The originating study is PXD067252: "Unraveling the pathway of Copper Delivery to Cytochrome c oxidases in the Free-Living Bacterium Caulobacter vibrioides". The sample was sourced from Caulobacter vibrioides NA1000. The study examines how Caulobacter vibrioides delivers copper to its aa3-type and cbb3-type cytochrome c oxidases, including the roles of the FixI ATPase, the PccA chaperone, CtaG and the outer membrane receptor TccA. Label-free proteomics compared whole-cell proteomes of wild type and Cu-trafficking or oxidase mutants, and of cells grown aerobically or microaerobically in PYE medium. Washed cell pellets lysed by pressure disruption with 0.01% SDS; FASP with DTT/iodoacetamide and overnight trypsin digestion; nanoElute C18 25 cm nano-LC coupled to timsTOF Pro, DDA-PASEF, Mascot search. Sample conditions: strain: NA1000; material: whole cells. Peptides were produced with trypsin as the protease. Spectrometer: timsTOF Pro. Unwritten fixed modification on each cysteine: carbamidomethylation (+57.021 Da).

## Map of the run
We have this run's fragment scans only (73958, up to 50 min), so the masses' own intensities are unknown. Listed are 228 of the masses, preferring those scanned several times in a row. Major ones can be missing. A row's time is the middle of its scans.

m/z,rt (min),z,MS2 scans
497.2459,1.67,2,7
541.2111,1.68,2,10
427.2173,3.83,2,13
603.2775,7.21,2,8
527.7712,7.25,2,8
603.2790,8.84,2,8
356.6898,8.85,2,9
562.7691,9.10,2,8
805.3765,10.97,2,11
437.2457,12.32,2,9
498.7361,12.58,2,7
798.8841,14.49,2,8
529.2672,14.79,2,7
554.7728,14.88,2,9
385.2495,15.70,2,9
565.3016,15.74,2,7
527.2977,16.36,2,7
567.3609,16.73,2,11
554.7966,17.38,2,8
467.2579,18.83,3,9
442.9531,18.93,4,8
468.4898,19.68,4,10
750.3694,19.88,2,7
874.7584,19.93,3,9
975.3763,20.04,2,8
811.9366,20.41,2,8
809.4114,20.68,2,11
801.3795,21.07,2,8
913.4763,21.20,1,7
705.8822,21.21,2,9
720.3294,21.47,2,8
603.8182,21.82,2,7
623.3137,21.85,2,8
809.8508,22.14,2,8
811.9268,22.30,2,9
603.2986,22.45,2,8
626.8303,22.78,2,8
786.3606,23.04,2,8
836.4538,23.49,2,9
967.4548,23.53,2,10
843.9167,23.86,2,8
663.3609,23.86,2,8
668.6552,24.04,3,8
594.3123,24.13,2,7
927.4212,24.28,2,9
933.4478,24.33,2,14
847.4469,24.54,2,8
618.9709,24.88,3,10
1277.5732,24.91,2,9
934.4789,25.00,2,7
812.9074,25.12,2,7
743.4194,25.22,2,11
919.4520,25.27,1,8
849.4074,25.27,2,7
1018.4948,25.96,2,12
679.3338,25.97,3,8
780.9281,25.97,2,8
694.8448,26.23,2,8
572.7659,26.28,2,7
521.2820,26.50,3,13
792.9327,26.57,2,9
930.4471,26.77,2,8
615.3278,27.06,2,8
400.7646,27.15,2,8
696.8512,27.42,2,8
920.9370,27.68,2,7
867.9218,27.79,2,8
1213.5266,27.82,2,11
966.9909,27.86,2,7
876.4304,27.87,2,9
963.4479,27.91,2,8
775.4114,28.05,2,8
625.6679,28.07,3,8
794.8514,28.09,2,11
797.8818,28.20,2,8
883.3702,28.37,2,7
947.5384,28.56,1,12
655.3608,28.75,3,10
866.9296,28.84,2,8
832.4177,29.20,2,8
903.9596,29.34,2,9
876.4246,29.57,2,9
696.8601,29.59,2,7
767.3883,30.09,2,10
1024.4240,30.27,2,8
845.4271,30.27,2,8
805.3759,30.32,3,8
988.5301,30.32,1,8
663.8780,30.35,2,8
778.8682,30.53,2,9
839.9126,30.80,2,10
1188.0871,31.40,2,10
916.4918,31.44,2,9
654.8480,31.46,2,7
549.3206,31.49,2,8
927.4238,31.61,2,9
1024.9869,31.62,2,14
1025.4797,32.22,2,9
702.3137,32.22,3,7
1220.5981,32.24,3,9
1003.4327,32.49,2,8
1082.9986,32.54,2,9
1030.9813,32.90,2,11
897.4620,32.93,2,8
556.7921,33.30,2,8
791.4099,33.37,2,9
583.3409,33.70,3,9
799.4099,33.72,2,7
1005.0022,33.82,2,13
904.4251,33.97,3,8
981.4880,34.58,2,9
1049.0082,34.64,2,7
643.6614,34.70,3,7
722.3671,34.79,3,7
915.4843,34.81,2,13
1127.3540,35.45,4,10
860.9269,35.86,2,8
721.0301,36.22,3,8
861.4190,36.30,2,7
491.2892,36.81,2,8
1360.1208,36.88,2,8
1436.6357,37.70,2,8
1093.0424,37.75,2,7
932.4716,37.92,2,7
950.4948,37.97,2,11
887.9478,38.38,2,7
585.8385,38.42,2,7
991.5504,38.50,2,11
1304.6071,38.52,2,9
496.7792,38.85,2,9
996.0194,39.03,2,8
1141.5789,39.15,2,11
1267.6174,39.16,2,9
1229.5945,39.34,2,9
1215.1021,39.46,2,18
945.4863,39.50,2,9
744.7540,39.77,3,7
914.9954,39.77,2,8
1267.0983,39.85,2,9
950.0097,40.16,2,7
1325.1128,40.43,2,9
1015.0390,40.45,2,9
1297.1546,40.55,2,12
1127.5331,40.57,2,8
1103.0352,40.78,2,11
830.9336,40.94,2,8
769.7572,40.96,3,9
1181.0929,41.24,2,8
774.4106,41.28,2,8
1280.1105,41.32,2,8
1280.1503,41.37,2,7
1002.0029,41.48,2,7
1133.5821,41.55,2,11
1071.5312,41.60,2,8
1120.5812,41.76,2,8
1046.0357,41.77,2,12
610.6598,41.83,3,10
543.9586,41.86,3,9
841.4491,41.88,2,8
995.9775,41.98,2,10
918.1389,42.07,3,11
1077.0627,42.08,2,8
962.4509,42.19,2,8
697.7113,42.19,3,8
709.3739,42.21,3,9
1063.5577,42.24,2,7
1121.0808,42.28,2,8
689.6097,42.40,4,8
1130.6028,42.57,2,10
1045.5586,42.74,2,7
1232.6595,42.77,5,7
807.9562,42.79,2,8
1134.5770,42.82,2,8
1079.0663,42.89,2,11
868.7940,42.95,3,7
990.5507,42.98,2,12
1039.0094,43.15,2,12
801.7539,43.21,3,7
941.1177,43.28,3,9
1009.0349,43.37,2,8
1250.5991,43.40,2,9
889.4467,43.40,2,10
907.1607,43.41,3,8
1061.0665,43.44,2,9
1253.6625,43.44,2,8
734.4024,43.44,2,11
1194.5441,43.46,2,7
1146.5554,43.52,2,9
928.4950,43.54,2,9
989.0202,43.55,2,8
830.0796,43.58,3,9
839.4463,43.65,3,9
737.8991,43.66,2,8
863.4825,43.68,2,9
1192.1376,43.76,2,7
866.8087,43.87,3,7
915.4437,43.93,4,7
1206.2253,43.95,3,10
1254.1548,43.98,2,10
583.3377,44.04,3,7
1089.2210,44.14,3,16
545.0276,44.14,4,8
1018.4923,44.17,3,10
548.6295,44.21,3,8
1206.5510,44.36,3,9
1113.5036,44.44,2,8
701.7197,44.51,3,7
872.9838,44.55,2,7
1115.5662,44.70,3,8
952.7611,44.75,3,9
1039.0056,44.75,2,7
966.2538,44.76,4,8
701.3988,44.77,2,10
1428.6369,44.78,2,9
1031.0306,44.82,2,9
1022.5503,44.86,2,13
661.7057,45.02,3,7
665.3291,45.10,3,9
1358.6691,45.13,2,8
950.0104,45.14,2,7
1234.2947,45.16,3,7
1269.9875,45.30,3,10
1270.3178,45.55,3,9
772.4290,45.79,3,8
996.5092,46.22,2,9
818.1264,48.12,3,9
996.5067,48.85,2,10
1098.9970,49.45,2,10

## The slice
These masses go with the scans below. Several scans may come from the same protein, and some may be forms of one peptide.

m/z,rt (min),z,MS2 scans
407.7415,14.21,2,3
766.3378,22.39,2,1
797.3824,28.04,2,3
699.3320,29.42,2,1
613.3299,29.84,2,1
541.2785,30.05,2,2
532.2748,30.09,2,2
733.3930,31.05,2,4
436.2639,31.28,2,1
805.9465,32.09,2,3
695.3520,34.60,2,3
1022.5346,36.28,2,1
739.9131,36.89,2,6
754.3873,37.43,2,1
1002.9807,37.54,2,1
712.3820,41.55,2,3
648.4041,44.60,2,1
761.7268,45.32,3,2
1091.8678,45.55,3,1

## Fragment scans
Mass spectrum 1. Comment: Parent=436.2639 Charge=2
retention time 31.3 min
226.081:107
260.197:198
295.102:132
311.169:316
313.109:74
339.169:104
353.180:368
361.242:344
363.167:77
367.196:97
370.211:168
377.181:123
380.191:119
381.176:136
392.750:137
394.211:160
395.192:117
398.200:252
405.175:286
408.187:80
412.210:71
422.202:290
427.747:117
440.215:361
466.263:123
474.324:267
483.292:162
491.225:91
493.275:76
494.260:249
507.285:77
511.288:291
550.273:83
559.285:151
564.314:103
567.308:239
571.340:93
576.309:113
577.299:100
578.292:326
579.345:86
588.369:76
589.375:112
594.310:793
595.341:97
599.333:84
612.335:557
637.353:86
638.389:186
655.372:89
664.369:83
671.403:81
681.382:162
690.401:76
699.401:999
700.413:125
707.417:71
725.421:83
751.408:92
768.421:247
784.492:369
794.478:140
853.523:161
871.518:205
Proposed sequence: SLT[Dehydrated]NLTLK 0.75 / S[Dehydrated]LTNLTLK 0.15
Same sequence; the site is what is uncertain.
Protein: Glutamyl-tRNA(Gln) amidotransferase subunit A (gatA, B8GZJ5)
Ions assigned (top candidate):
260.197,y2
311.169,internal LT[Dehydrated]N
361.242,y3
370.211,a4
380.191,b4-H2O
381.176,b4-NH3
392.750,y7²⁺
398.200,b4
427.747,parent-NH3²⁺
474.324,y4
483.292,a5
493.275,b5-H2O
494.260,b5-NH3
511.288,b5
571.340,y5-NH3
588.369,y5
612.335,b6
671.403,y6
707.417,b7-H2O
725.421,b7
784.492,y7
871.518,parent

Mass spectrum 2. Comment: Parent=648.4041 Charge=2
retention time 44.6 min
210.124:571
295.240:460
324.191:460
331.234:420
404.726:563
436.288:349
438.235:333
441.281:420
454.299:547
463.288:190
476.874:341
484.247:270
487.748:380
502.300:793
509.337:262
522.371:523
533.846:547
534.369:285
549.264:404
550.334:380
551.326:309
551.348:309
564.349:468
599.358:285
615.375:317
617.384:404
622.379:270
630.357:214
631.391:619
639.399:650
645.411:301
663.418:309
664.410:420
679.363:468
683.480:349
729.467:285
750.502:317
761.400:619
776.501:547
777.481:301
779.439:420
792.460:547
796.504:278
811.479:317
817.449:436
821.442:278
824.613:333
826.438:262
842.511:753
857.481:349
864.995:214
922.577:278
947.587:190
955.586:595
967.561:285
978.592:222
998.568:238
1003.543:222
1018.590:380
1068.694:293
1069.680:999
Proposed sequence: QVLLNLIGNAIK 0.99
Protein: histidine kinase (CCNA_00623, A0A0H3C466)
Ions assigned:
210.124,b2-H2O
324.191,b3-NH3
331.234,y3
436.288,b4-H2O
454.299,b4
502.300,y5
550.334,b5-H2O
551.326,b5-NH3
615.375,y6
639.399,parent-H2O²⁺
663.418,b6-H2O
664.410,b6-NH3
776.501,b7-H2O
777.481,b7-NH3
842.511,y8
955.586,y9
1018.590,b10-H2O
1068.694,y10

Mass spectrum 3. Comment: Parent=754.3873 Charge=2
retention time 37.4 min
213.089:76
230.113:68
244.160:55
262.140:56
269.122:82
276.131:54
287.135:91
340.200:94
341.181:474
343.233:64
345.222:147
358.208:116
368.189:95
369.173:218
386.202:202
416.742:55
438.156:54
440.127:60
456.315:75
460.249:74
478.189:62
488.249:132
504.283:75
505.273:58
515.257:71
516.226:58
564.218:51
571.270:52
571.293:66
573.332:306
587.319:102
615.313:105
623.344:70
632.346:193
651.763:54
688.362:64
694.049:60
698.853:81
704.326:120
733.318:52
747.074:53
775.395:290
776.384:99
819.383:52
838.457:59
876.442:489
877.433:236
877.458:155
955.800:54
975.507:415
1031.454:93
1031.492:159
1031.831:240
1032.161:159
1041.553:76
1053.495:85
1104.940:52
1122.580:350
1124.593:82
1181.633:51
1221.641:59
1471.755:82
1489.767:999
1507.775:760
Proposed sequence: QTGVFVTSDIDIGR 0.99
Protein: TonB dependent receptor (CCNA_02743, A0A0H3C9W4)
Ions assigned:
213.089,b2-NH3
230.113,b2
269.122,b3-H2O
287.135,b3
345.222,y3
358.208,a4
368.189,b4-H2O
369.173,b4-NH3
386.202,b4
460.249,y4
515.257,b5-H2O
573.332,y5
615.313,b6-NH3
632.346,b6
688.362,y6
775.395,y7
876.442,y8
975.507,y9
1031.492,b10-NH3
1122.580,y10
1221.641,y11
1507.775,parent

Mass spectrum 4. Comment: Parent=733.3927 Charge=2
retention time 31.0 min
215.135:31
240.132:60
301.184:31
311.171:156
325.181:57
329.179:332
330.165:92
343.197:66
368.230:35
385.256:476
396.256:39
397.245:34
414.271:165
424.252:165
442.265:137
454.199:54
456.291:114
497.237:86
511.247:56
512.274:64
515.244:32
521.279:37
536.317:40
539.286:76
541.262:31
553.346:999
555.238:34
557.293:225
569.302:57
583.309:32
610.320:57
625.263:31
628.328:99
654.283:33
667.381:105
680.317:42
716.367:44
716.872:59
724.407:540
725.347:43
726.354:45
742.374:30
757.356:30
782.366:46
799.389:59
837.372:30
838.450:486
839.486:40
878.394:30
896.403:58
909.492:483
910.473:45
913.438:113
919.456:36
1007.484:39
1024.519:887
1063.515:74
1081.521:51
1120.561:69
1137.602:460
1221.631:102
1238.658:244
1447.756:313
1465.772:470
Proposed sequence: AGVTLDANGNPAPLR 0.99
Protein: Membrane protein insertase YidC (yidC, B8H1E8)
Ions assigned:
301.184,a4
311.171,b4-H2O
329.179,b4
330.165,internal TLD
368.230,y3-NH3
385.256,y3
414.271,a5
424.252,b5-H2O
442.265,b5
456.291,y4
536.317,y5-NH3
539.286,b6-H2O
553.346,y5
557.293,b6
569.302,y11²⁺
610.320,b7-H2O
628.328,b7
667.381,y6
724.407,y7
725.347,b8-NH3
742.374,b8
782.366,b9-NH3
799.389,b9
838.450,y8
896.403,b10-NH3
909.492,y9
913.438,b10
1007.484,y10-NH3
1024.519,y10
1063.515,b12-H2O
1081.521,b12
1120.561,y11-NH3
1137.602,y11
1221.631,y12-NH3
1238.658,y12
1465.772,parent

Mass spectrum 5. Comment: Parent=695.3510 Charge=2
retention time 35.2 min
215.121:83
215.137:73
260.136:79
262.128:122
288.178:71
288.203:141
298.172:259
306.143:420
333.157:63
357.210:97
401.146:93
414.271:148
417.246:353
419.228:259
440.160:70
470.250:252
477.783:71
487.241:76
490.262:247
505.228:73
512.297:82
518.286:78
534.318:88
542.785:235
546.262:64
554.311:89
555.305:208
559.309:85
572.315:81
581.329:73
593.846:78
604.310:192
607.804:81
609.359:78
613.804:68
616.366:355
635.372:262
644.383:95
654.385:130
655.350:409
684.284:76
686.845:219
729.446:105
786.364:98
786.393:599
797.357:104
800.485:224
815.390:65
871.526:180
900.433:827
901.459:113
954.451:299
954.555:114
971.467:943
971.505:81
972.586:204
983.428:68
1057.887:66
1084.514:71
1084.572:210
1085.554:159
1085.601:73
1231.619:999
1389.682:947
Proposed sequence: SAFLANMTHELR 0.99
Protein: histidine kinase (CCNA_00623, A0A0H3C466)
Ions assigned:
288.203,y2
306.143,b3
417.246,y3
419.228,b4
490.262,b5
542.785,y9²⁺
554.311,y4
604.310,b6
607.804,y10-NH3²⁺
655.350,y5
686.845,parent-NH3²⁺
786.393,y6
900.433,y7
954.451,y8-NH3
971.467,y8
1084.572,y9
1231.619,y10

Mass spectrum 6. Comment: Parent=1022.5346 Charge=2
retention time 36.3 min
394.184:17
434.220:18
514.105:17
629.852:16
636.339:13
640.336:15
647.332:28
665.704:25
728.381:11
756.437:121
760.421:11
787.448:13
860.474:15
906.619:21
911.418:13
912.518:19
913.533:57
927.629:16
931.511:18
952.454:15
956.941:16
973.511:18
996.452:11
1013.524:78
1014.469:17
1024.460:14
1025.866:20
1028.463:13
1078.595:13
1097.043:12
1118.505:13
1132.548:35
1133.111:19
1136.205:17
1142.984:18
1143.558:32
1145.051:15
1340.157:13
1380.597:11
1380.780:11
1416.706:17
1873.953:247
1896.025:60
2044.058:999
Proposed sequence: VAPGTHTASFYGVPGSLNIR 0.60
Protein: TonB dependent receptor (CCNA_02743, A0A0H3C9W4), if the peptide is right
Ions assigned:
756.437,y7
912.518,y9
1013.524,parent-H2O²⁺
1132.548,b11
1873.953,y18
2044.058,parent

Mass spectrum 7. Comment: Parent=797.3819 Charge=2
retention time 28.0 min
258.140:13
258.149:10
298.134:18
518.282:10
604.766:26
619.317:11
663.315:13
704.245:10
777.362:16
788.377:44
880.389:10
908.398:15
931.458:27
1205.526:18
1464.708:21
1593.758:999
Proposed sequence: EYRVDNMPAEIEK 0.90
Protein: Glutamyl-tRNA(Gln) amidotransferase subunit A (gatA, B8GZJ5)
Ions assigned:
258.140,y2-H2O
518.282,y4
663.315,b5
777.362,b6
788.377,parent-H2O²⁺
908.398,b7
931.458,y8
1205.526,b10
1464.708,y12
1593.758,parent

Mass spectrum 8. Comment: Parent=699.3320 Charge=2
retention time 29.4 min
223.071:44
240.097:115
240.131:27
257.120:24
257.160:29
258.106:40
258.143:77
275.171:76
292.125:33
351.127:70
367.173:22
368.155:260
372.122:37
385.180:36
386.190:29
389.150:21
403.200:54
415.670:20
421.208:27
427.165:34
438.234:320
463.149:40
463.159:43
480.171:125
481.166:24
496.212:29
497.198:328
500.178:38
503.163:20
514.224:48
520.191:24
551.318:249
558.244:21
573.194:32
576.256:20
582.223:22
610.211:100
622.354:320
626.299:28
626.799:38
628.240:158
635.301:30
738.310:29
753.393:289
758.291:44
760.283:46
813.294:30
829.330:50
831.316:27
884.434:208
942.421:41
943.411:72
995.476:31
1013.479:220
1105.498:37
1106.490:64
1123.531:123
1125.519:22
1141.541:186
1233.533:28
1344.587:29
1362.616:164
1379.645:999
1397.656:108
Proposed sequence: QQQEMMALYQK 0.99
Protein: Membrane protein insertase YidC (yidC, B8H1E8)
Ions assigned:
240.097,b2-NH3
257.120,b2
257.160,y2-H2O
258.106,internal QE
258.143,y2-NH3
275.171,y2
367.173,b3-H2O
368.155,b3-NH3
385.180,b3
389.150,internal QEM
421.208,y3-NH3
438.234,y3
496.212,b4-H2O
497.198,b4-NH3
514.224,b4
520.191,internal QEMM
551.318,y4
622.354,y5
626.299,y10-H2O²⁺
626.799,y10-H2O²⁺ 13C
628.240,b5-NH3
635.301,y10²⁺
753.393,y6
758.291,b6-H2O
829.330,b7-H2O
884.434,y7
942.421,b8-H2O
995.476,y8-H2O
1013.479,y8
1123.531,y9-H2O
1141.541,y9
1233.533,b10-H2O
1397.656,parent

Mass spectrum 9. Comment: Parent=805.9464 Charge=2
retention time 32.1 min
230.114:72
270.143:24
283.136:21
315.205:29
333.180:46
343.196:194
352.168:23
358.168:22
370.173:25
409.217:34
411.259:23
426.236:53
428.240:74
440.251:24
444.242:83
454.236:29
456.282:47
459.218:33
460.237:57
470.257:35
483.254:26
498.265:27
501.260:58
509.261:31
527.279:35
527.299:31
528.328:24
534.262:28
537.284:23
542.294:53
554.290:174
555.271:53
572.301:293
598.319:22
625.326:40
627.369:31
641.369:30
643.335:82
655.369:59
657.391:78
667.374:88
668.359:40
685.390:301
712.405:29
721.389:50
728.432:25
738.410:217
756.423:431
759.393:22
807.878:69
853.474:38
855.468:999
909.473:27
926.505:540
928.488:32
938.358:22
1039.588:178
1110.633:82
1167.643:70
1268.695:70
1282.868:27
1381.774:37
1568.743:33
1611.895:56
Proposed sequence: TQITGAIAPPTVQGTR 0.99
Protein: TonB dependent receptor (CCNA_02743, A0A0H3C9W4)
Ions assigned:
230.114,b2
315.205,a3
343.196,b3
426.236,b4-H2O
428.240,y8²⁺
444.242,b4
483.254,b5-H2O
501.260,b5
542.294,y5-H2O
554.290,b6-H2O
555.271,b6-NH3
572.301,b6
657.391,a7
667.374,b7-H2O
668.359,b7-NH3
685.390,b7
728.432,a8
738.410,b8-H2O
756.423,b8
853.474,b9
855.468,y8
909.473,y9-NH3
926.505,y9
1039.588,y10
1110.633,y11
1167.643,y12
1268.695,y13
1381.774,y14

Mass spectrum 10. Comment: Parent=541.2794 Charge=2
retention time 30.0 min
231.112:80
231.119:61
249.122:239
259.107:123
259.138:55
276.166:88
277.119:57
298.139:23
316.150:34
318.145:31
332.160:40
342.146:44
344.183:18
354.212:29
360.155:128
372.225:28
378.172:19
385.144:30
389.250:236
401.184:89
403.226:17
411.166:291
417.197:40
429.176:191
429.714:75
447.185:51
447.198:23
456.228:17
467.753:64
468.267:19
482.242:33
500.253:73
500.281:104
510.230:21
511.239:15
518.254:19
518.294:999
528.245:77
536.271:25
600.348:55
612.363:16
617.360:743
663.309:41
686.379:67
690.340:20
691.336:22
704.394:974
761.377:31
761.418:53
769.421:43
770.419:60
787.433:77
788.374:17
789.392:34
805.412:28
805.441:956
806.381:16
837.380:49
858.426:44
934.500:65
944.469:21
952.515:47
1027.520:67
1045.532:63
Proposed sequence: EFTSVELTR 0.99
Protein: Glutamyl-tRNA(Gln) amidotransferase subunit A (gatA, B8GZJ5)
Ions assigned:
249.122,a2
259.107,b2-H2O
259.138,y2-NH3
276.166,y2
277.119,b2
298.139,internal SVE-H2O
316.150,internal SVE
344.183,y6-NH3²⁺
360.155,b3-H2O
372.225,y3-NH3
378.172,b3
389.250,y3
403.226,y7²⁺
417.197,internal TSVE
447.185,b4-H2O
467.753,y8-H2O²⁺
500.281,y4-H2O
518.294,y4
617.360,y5
686.379,y6-H2O
704.394,y6
787.433,y7-H2O
788.374,b7-H2O
805.441,y7
806.381,b7
934.500,y8-H2O
952.515,y8

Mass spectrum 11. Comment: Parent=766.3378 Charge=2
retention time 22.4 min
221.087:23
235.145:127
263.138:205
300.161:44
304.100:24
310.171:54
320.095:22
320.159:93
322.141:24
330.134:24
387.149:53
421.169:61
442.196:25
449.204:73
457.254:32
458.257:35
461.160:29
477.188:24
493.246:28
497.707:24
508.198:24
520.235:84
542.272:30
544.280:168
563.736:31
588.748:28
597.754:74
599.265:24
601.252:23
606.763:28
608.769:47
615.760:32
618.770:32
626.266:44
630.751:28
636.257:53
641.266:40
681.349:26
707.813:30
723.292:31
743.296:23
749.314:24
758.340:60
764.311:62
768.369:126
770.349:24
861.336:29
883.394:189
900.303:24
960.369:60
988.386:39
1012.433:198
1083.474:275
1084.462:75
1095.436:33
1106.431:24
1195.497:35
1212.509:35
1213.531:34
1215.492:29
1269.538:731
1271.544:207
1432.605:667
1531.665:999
Proposed sequence: VYGEAEDSHSFYK 0.99
Protein: TonB dependent receptor (CCNA_02743, A0A0H3C9W4)
Ions assigned:
235.145,a2
263.138,b2
310.171,y2
320.159,b3
387.149,internal GEAE
421.169,internal YGEA
442.196,y7²⁺
449.204,b4
520.235,b5
544.280,y4
597.754,y10-H2O²⁺
606.763,y10²⁺
626.266,y11-H2O²⁺
681.349,y5
764.311,b7
768.369,y6
883.394,y7
988.386,b9
1012.433,y8
1083.474,y9
1195.497,y10-NH3
1212.509,y10
1269.538,y11
1432.605,y12
1531.665,parent

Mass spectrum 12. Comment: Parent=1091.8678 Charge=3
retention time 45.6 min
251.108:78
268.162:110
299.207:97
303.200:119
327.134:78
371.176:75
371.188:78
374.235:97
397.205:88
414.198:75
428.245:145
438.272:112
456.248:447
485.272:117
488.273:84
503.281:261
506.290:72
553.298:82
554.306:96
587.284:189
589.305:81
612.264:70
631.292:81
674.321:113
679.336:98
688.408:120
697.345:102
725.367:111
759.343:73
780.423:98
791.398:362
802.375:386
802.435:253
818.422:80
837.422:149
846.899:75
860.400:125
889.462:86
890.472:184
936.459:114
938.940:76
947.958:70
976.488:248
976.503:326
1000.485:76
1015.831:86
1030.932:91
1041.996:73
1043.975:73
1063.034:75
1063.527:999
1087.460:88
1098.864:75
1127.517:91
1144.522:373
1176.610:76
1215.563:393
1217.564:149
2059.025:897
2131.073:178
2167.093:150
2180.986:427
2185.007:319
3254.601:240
Proposed sequence: AAALEMSQGGDIAPGLVADGSWLSSSDLAEAGVK 0.90
Protein: TonB dependent receptor (CCNA_02743, A0A0H3C9W4)
Ions assigned:
303.200,y3
374.235,y4
397.205,internal DIAP
438.272,internal PGLVA
456.248,b5
485.272,y5-H2O
503.281,y5
553.298,internal PGLVAD
587.284,b6
674.321,b7
725.367,y14²⁺
802.375,b8
802.435,y8
846.899,y17²⁺
889.462,y9
976.488,y10
1063.527,y11
1127.517,b12-NH3
1144.522,b12
1176.610,y12
1215.563,b13
2059.025,y21

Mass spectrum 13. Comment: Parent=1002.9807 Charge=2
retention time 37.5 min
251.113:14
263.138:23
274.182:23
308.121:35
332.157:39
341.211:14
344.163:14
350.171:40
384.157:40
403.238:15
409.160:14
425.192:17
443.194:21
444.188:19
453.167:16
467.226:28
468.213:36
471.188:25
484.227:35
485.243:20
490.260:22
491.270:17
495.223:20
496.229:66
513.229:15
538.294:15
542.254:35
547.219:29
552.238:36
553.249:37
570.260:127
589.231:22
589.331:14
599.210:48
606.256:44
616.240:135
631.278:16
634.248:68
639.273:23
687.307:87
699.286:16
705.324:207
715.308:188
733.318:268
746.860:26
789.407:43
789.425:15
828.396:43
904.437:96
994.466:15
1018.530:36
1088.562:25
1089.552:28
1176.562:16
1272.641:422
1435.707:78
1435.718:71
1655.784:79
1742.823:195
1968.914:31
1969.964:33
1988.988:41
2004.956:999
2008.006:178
Proposed sequence: YVSYGYPSAIDAEVSEVR 0.99
Protein: TonB dependent receptor (CCNA_02743, A0A0H3C9W4)
Ions assigned:
263.138,b2
274.182,y2
332.157,b3-H2O
350.171,b3
384.157,internal YGY
471.188,internal SYGY
490.260,y4
495.223,b4-H2O
513.229,b4
552.238,b5-H2O
570.260,b5
589.331,y5
705.324,a6
715.308,b6-H2O
733.318,b6
746.860,y14²⁺
789.407,y7
828.396,y15²⁺
904.437,y8
994.466,parent-NH3²⁺
1088.562,y10
1272.641,y12
1435.707,y13
1655.784,y15
1742.823,y16
2004.956,parent

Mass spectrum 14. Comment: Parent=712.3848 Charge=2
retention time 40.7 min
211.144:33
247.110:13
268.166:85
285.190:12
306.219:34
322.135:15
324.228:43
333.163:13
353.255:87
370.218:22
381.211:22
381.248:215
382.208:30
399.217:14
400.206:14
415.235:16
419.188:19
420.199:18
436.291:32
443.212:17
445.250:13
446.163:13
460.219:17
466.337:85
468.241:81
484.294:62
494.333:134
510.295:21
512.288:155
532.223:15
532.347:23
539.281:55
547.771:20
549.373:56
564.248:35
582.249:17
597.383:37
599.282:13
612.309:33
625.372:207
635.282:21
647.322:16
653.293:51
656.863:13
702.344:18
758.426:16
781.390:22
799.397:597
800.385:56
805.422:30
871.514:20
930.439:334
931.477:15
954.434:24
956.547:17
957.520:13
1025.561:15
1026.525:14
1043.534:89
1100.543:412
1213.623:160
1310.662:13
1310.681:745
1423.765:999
Proposed sequence: LPIGLMPYASYAK 0.99
Protein: TonB dependent receptor (CCNA_02743, A0A0H3C9W4)
Ions assigned:
211.144,b2
268.166,internal PIG
306.219,b3-H2O
324.228,b3
353.255,a4
381.211,y3
381.248,b4
400.206,y7²⁺
415.235,internal IGLM
466.337,a5
468.241,y4
494.333,b5
512.288,internal PIGLM
539.281,y5
625.372,b6
653.293,internal PYASYA
702.344,y6
781.390,y7-H2O
799.397,y7
930.439,y8
1100.543,y10
1213.623,y11
1310.681,y12
1423.765,parent

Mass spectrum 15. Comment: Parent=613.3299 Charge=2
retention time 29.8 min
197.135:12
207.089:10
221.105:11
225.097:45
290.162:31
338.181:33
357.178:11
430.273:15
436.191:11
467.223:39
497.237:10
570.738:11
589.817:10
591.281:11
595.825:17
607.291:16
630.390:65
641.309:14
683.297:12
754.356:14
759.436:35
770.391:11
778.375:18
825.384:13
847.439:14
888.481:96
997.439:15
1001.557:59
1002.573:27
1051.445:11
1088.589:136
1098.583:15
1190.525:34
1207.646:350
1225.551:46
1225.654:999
Proposed sequence: HSLEESLIAAR 0.99
Protein: histidine kinase (CCNA_00623, A0A0H3C466)
Ions assigned:
207.089,b2-H2O
225.097,b2
338.181,b3
430.273,y4
467.223,b4
630.390,y6
683.297,b6
759.436,y7
778.375,b7-H2O
888.481,y8
1001.557,y9
1088.589,y10
1225.654,parent

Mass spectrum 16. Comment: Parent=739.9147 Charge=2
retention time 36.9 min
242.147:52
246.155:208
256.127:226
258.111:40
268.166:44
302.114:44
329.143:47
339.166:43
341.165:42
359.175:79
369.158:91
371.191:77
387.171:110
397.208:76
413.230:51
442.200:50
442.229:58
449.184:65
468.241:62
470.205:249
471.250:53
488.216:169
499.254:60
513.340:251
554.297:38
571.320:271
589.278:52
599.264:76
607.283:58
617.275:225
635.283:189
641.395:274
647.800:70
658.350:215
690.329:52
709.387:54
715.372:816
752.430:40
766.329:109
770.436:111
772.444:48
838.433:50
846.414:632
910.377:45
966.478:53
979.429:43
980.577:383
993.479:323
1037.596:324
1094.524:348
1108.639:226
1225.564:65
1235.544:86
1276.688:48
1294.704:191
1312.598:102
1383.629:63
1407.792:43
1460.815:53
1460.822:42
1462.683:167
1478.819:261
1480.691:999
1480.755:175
Proposed sequence: ALGEAGPLEGAPLGVK 0.99
Protein: Glutamyl-tRNA(Gln) amidotransferase subunit A (gatA, B8GZJ5)
Ions assigned:
242.147,b3
268.166,internal GPL
371.191,b4
397.208,internal GPLE
442.229,b5
499.254,b6
513.340,y5
641.395,y7
709.387,b8
752.430,y8-H2O
770.436,y8
838.433,b9
966.478,b11
980.577,y10
1037.596,y11
1108.639,y12
1276.688,y14-H2O
1294.704,y14
1407.792,y15
1478.819,parent

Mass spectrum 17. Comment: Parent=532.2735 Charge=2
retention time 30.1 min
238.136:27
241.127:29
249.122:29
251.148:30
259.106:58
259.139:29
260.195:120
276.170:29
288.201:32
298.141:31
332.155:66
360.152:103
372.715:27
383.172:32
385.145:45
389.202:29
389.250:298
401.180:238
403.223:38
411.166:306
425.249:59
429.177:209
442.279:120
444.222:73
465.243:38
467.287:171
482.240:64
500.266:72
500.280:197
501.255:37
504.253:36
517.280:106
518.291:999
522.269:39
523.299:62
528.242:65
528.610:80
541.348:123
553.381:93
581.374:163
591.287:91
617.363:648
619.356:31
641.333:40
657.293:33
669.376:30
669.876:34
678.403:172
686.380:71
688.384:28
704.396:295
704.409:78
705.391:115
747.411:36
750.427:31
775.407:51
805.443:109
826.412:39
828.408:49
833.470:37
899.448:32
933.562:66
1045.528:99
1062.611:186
Against scan 10, the neutral mass is about 18.01 Da lighter. Shared peaks include scan 10's y2, y3, y4, y5, y6, y7 and y7²⁺. Shifted by that mass: that scan's b2 to 259.106, b3 to 360.152.
Proposed sequence: [Glu->pyro-Glu]-EFTSVELTR 0.75
Protein: Glutamyl-tRNA(Gln) amidotransferase subunit A (gatA, B8GZJ5), if the peptide is right
Ions assigned:
249.122,internal FT
259.106,b2
259.139,y2-NH3
276.170,y2
332.155,a3
360.152,b3
389.250,y3
403.223,y7²⁺
429.177,b4-H2O
500.280,y4-H2O
518.291,y4
528.242,b5-H2O
617.363,y5
657.293,b6-H2O
686.380,y6-H2O
704.396,y6
805.443,y7

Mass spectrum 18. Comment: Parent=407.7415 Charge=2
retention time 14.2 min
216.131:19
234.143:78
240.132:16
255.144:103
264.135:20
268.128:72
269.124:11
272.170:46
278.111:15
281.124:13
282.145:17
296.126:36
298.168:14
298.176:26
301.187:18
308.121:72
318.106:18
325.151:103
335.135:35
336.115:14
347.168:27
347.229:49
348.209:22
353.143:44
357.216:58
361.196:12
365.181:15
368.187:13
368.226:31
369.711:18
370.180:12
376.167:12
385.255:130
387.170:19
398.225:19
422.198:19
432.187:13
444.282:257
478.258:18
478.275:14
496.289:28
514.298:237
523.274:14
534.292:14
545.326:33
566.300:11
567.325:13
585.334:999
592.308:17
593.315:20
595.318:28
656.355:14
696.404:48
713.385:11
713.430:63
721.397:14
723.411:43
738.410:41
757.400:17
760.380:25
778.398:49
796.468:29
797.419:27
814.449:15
Proposed sequence: TKAEIPR 0.99
Protein: Membrane protein insertase YidC (yidC, B8H1E8)
Ions assigned:
255.144,y2-NH3
272.170,y2
301.187,b3
348.209,y6-H2O²⁺
357.216,y6²⁺
368.226,y3-NH3
385.255,y3
496.289,y4-H2O
514.298,y4
567.325,y5-H2O
585.334,y5
696.404,y6-NH3
713.430,y6

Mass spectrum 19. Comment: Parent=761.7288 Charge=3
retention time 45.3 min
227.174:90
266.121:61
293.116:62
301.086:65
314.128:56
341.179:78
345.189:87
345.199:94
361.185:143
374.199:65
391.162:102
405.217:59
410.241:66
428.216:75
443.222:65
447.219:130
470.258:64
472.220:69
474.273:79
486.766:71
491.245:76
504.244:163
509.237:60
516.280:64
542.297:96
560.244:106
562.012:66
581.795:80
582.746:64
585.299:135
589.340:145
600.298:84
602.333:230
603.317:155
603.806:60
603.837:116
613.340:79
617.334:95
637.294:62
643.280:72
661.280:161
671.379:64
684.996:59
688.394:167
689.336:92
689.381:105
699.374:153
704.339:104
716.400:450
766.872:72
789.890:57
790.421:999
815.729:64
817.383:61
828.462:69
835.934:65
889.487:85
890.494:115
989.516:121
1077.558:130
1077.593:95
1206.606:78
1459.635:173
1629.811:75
Proposed sequence: ILENFVPTYESTVTSQLWR 0.99
Protein: Glutamyl-tRNA(Gln) amidotransferase subunit A (gatA, B8GZJ5)
Ions assigned:
227.174,b2
345.189,y5²⁺
361.185,internal NFV
391.162,internal ENF
470.258,b4
474.273,y3
486.766,y8-H2O²⁺
504.244,internal LENF
600.298,b5-NH3
602.333,y4
603.806,y10²⁺
617.334,b5
689.381,y5
699.374,b6-NH3
716.400,b6
790.421,y6
889.487,y7
1077.558,b9
1206.606,b10

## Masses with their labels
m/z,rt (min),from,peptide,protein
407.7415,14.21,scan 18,TKAEIPR,yidC
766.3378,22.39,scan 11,VYGEAEDSHSFYK,TonB dependent receptor (A0A0H3C9W4)
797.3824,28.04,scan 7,EYRVDNMPAEIEK,gatA
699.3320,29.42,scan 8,QQQEMMALYQK,yidC
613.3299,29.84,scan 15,HSLEESLIAAR,histidine kinase (A0A0H3C466)
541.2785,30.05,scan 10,EFTSVELTR,gatA
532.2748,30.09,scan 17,[Glu->pyro-Glu]-EFTSVELTR (uncertain),"gatA, if the peptide is right"
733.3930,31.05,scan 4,AGVTLDANGNPAPLR,yidC
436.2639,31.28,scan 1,SLT[Dehydrated]NLTLK (site uncertain),gatA
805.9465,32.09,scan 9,TQITGAIAPPTVQGTR,TonB dependent receptor (A0A0H3C9W4)
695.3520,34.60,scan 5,SAFLANMTHELR,histidine kinase (A0A0H3C466)
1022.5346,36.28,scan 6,VAPGTHTASFYGVPGSLNIR (uncertain),"TonB dependent receptor (A0A0H3C9W4), if the peptide is right"
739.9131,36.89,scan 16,ALGEAGPLEGAPLGVK,gatA
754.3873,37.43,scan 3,QTGVFVTSDIDIGR,TonB dependent receptor (A0A0H3C9W4)
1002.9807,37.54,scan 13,YVSYGYPSAIDAEVSEVR,TonB dependent receptor (A0A0H3C9W4)
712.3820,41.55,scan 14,LPIGLMPYASYAK,TonB dependent receptor (A0A0H3C9W4)
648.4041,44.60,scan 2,QVLLNLIGNAIK,histidine kinase (A0A0H3C466)
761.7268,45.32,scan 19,ILENFVPTYESTVTSQLWR,gatA
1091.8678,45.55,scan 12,AAALEMSQGGDIAPGLVADGSWLSSSDLAEAGVK,TonB dependent receptor (A0A0H3C9W4)

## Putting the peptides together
- Scans 1, 7, 10, 16 and 19: 5 peptides of Glutamyl-tRNA(Gln) amidotransferase subunit A (gatA, B8GZJ5). These scans cover residues 2-9, 19-27, 62-77, 93-111 and 269-281 of its 489 residues. Scan 17 may belong here too.
- Scans 2, 5 and 15: 3 peptides of histidine kinase (CCNA_00623, A0A0H3C466). These scans cover residues 351-361, 372-383 and 490-501 of its 735 residues.
- Scans 3, 9, 11, 12, 13 and 14: 6 peptides of TonB dependent receptor (CCNA_02743, A0A0H3C9W4). These scans cover residues 215-227, 385-402, 482-495, 542-588 and 608-623 of its 802 residues. Scan 6 may belong here too.
- Scans 4, 8 and 18: 3 peptides of Membrane protein insertase YidC (yidC, B8H1E8). These scans cover residues 52-66, 351-357 and 438-448 of its 615 residues.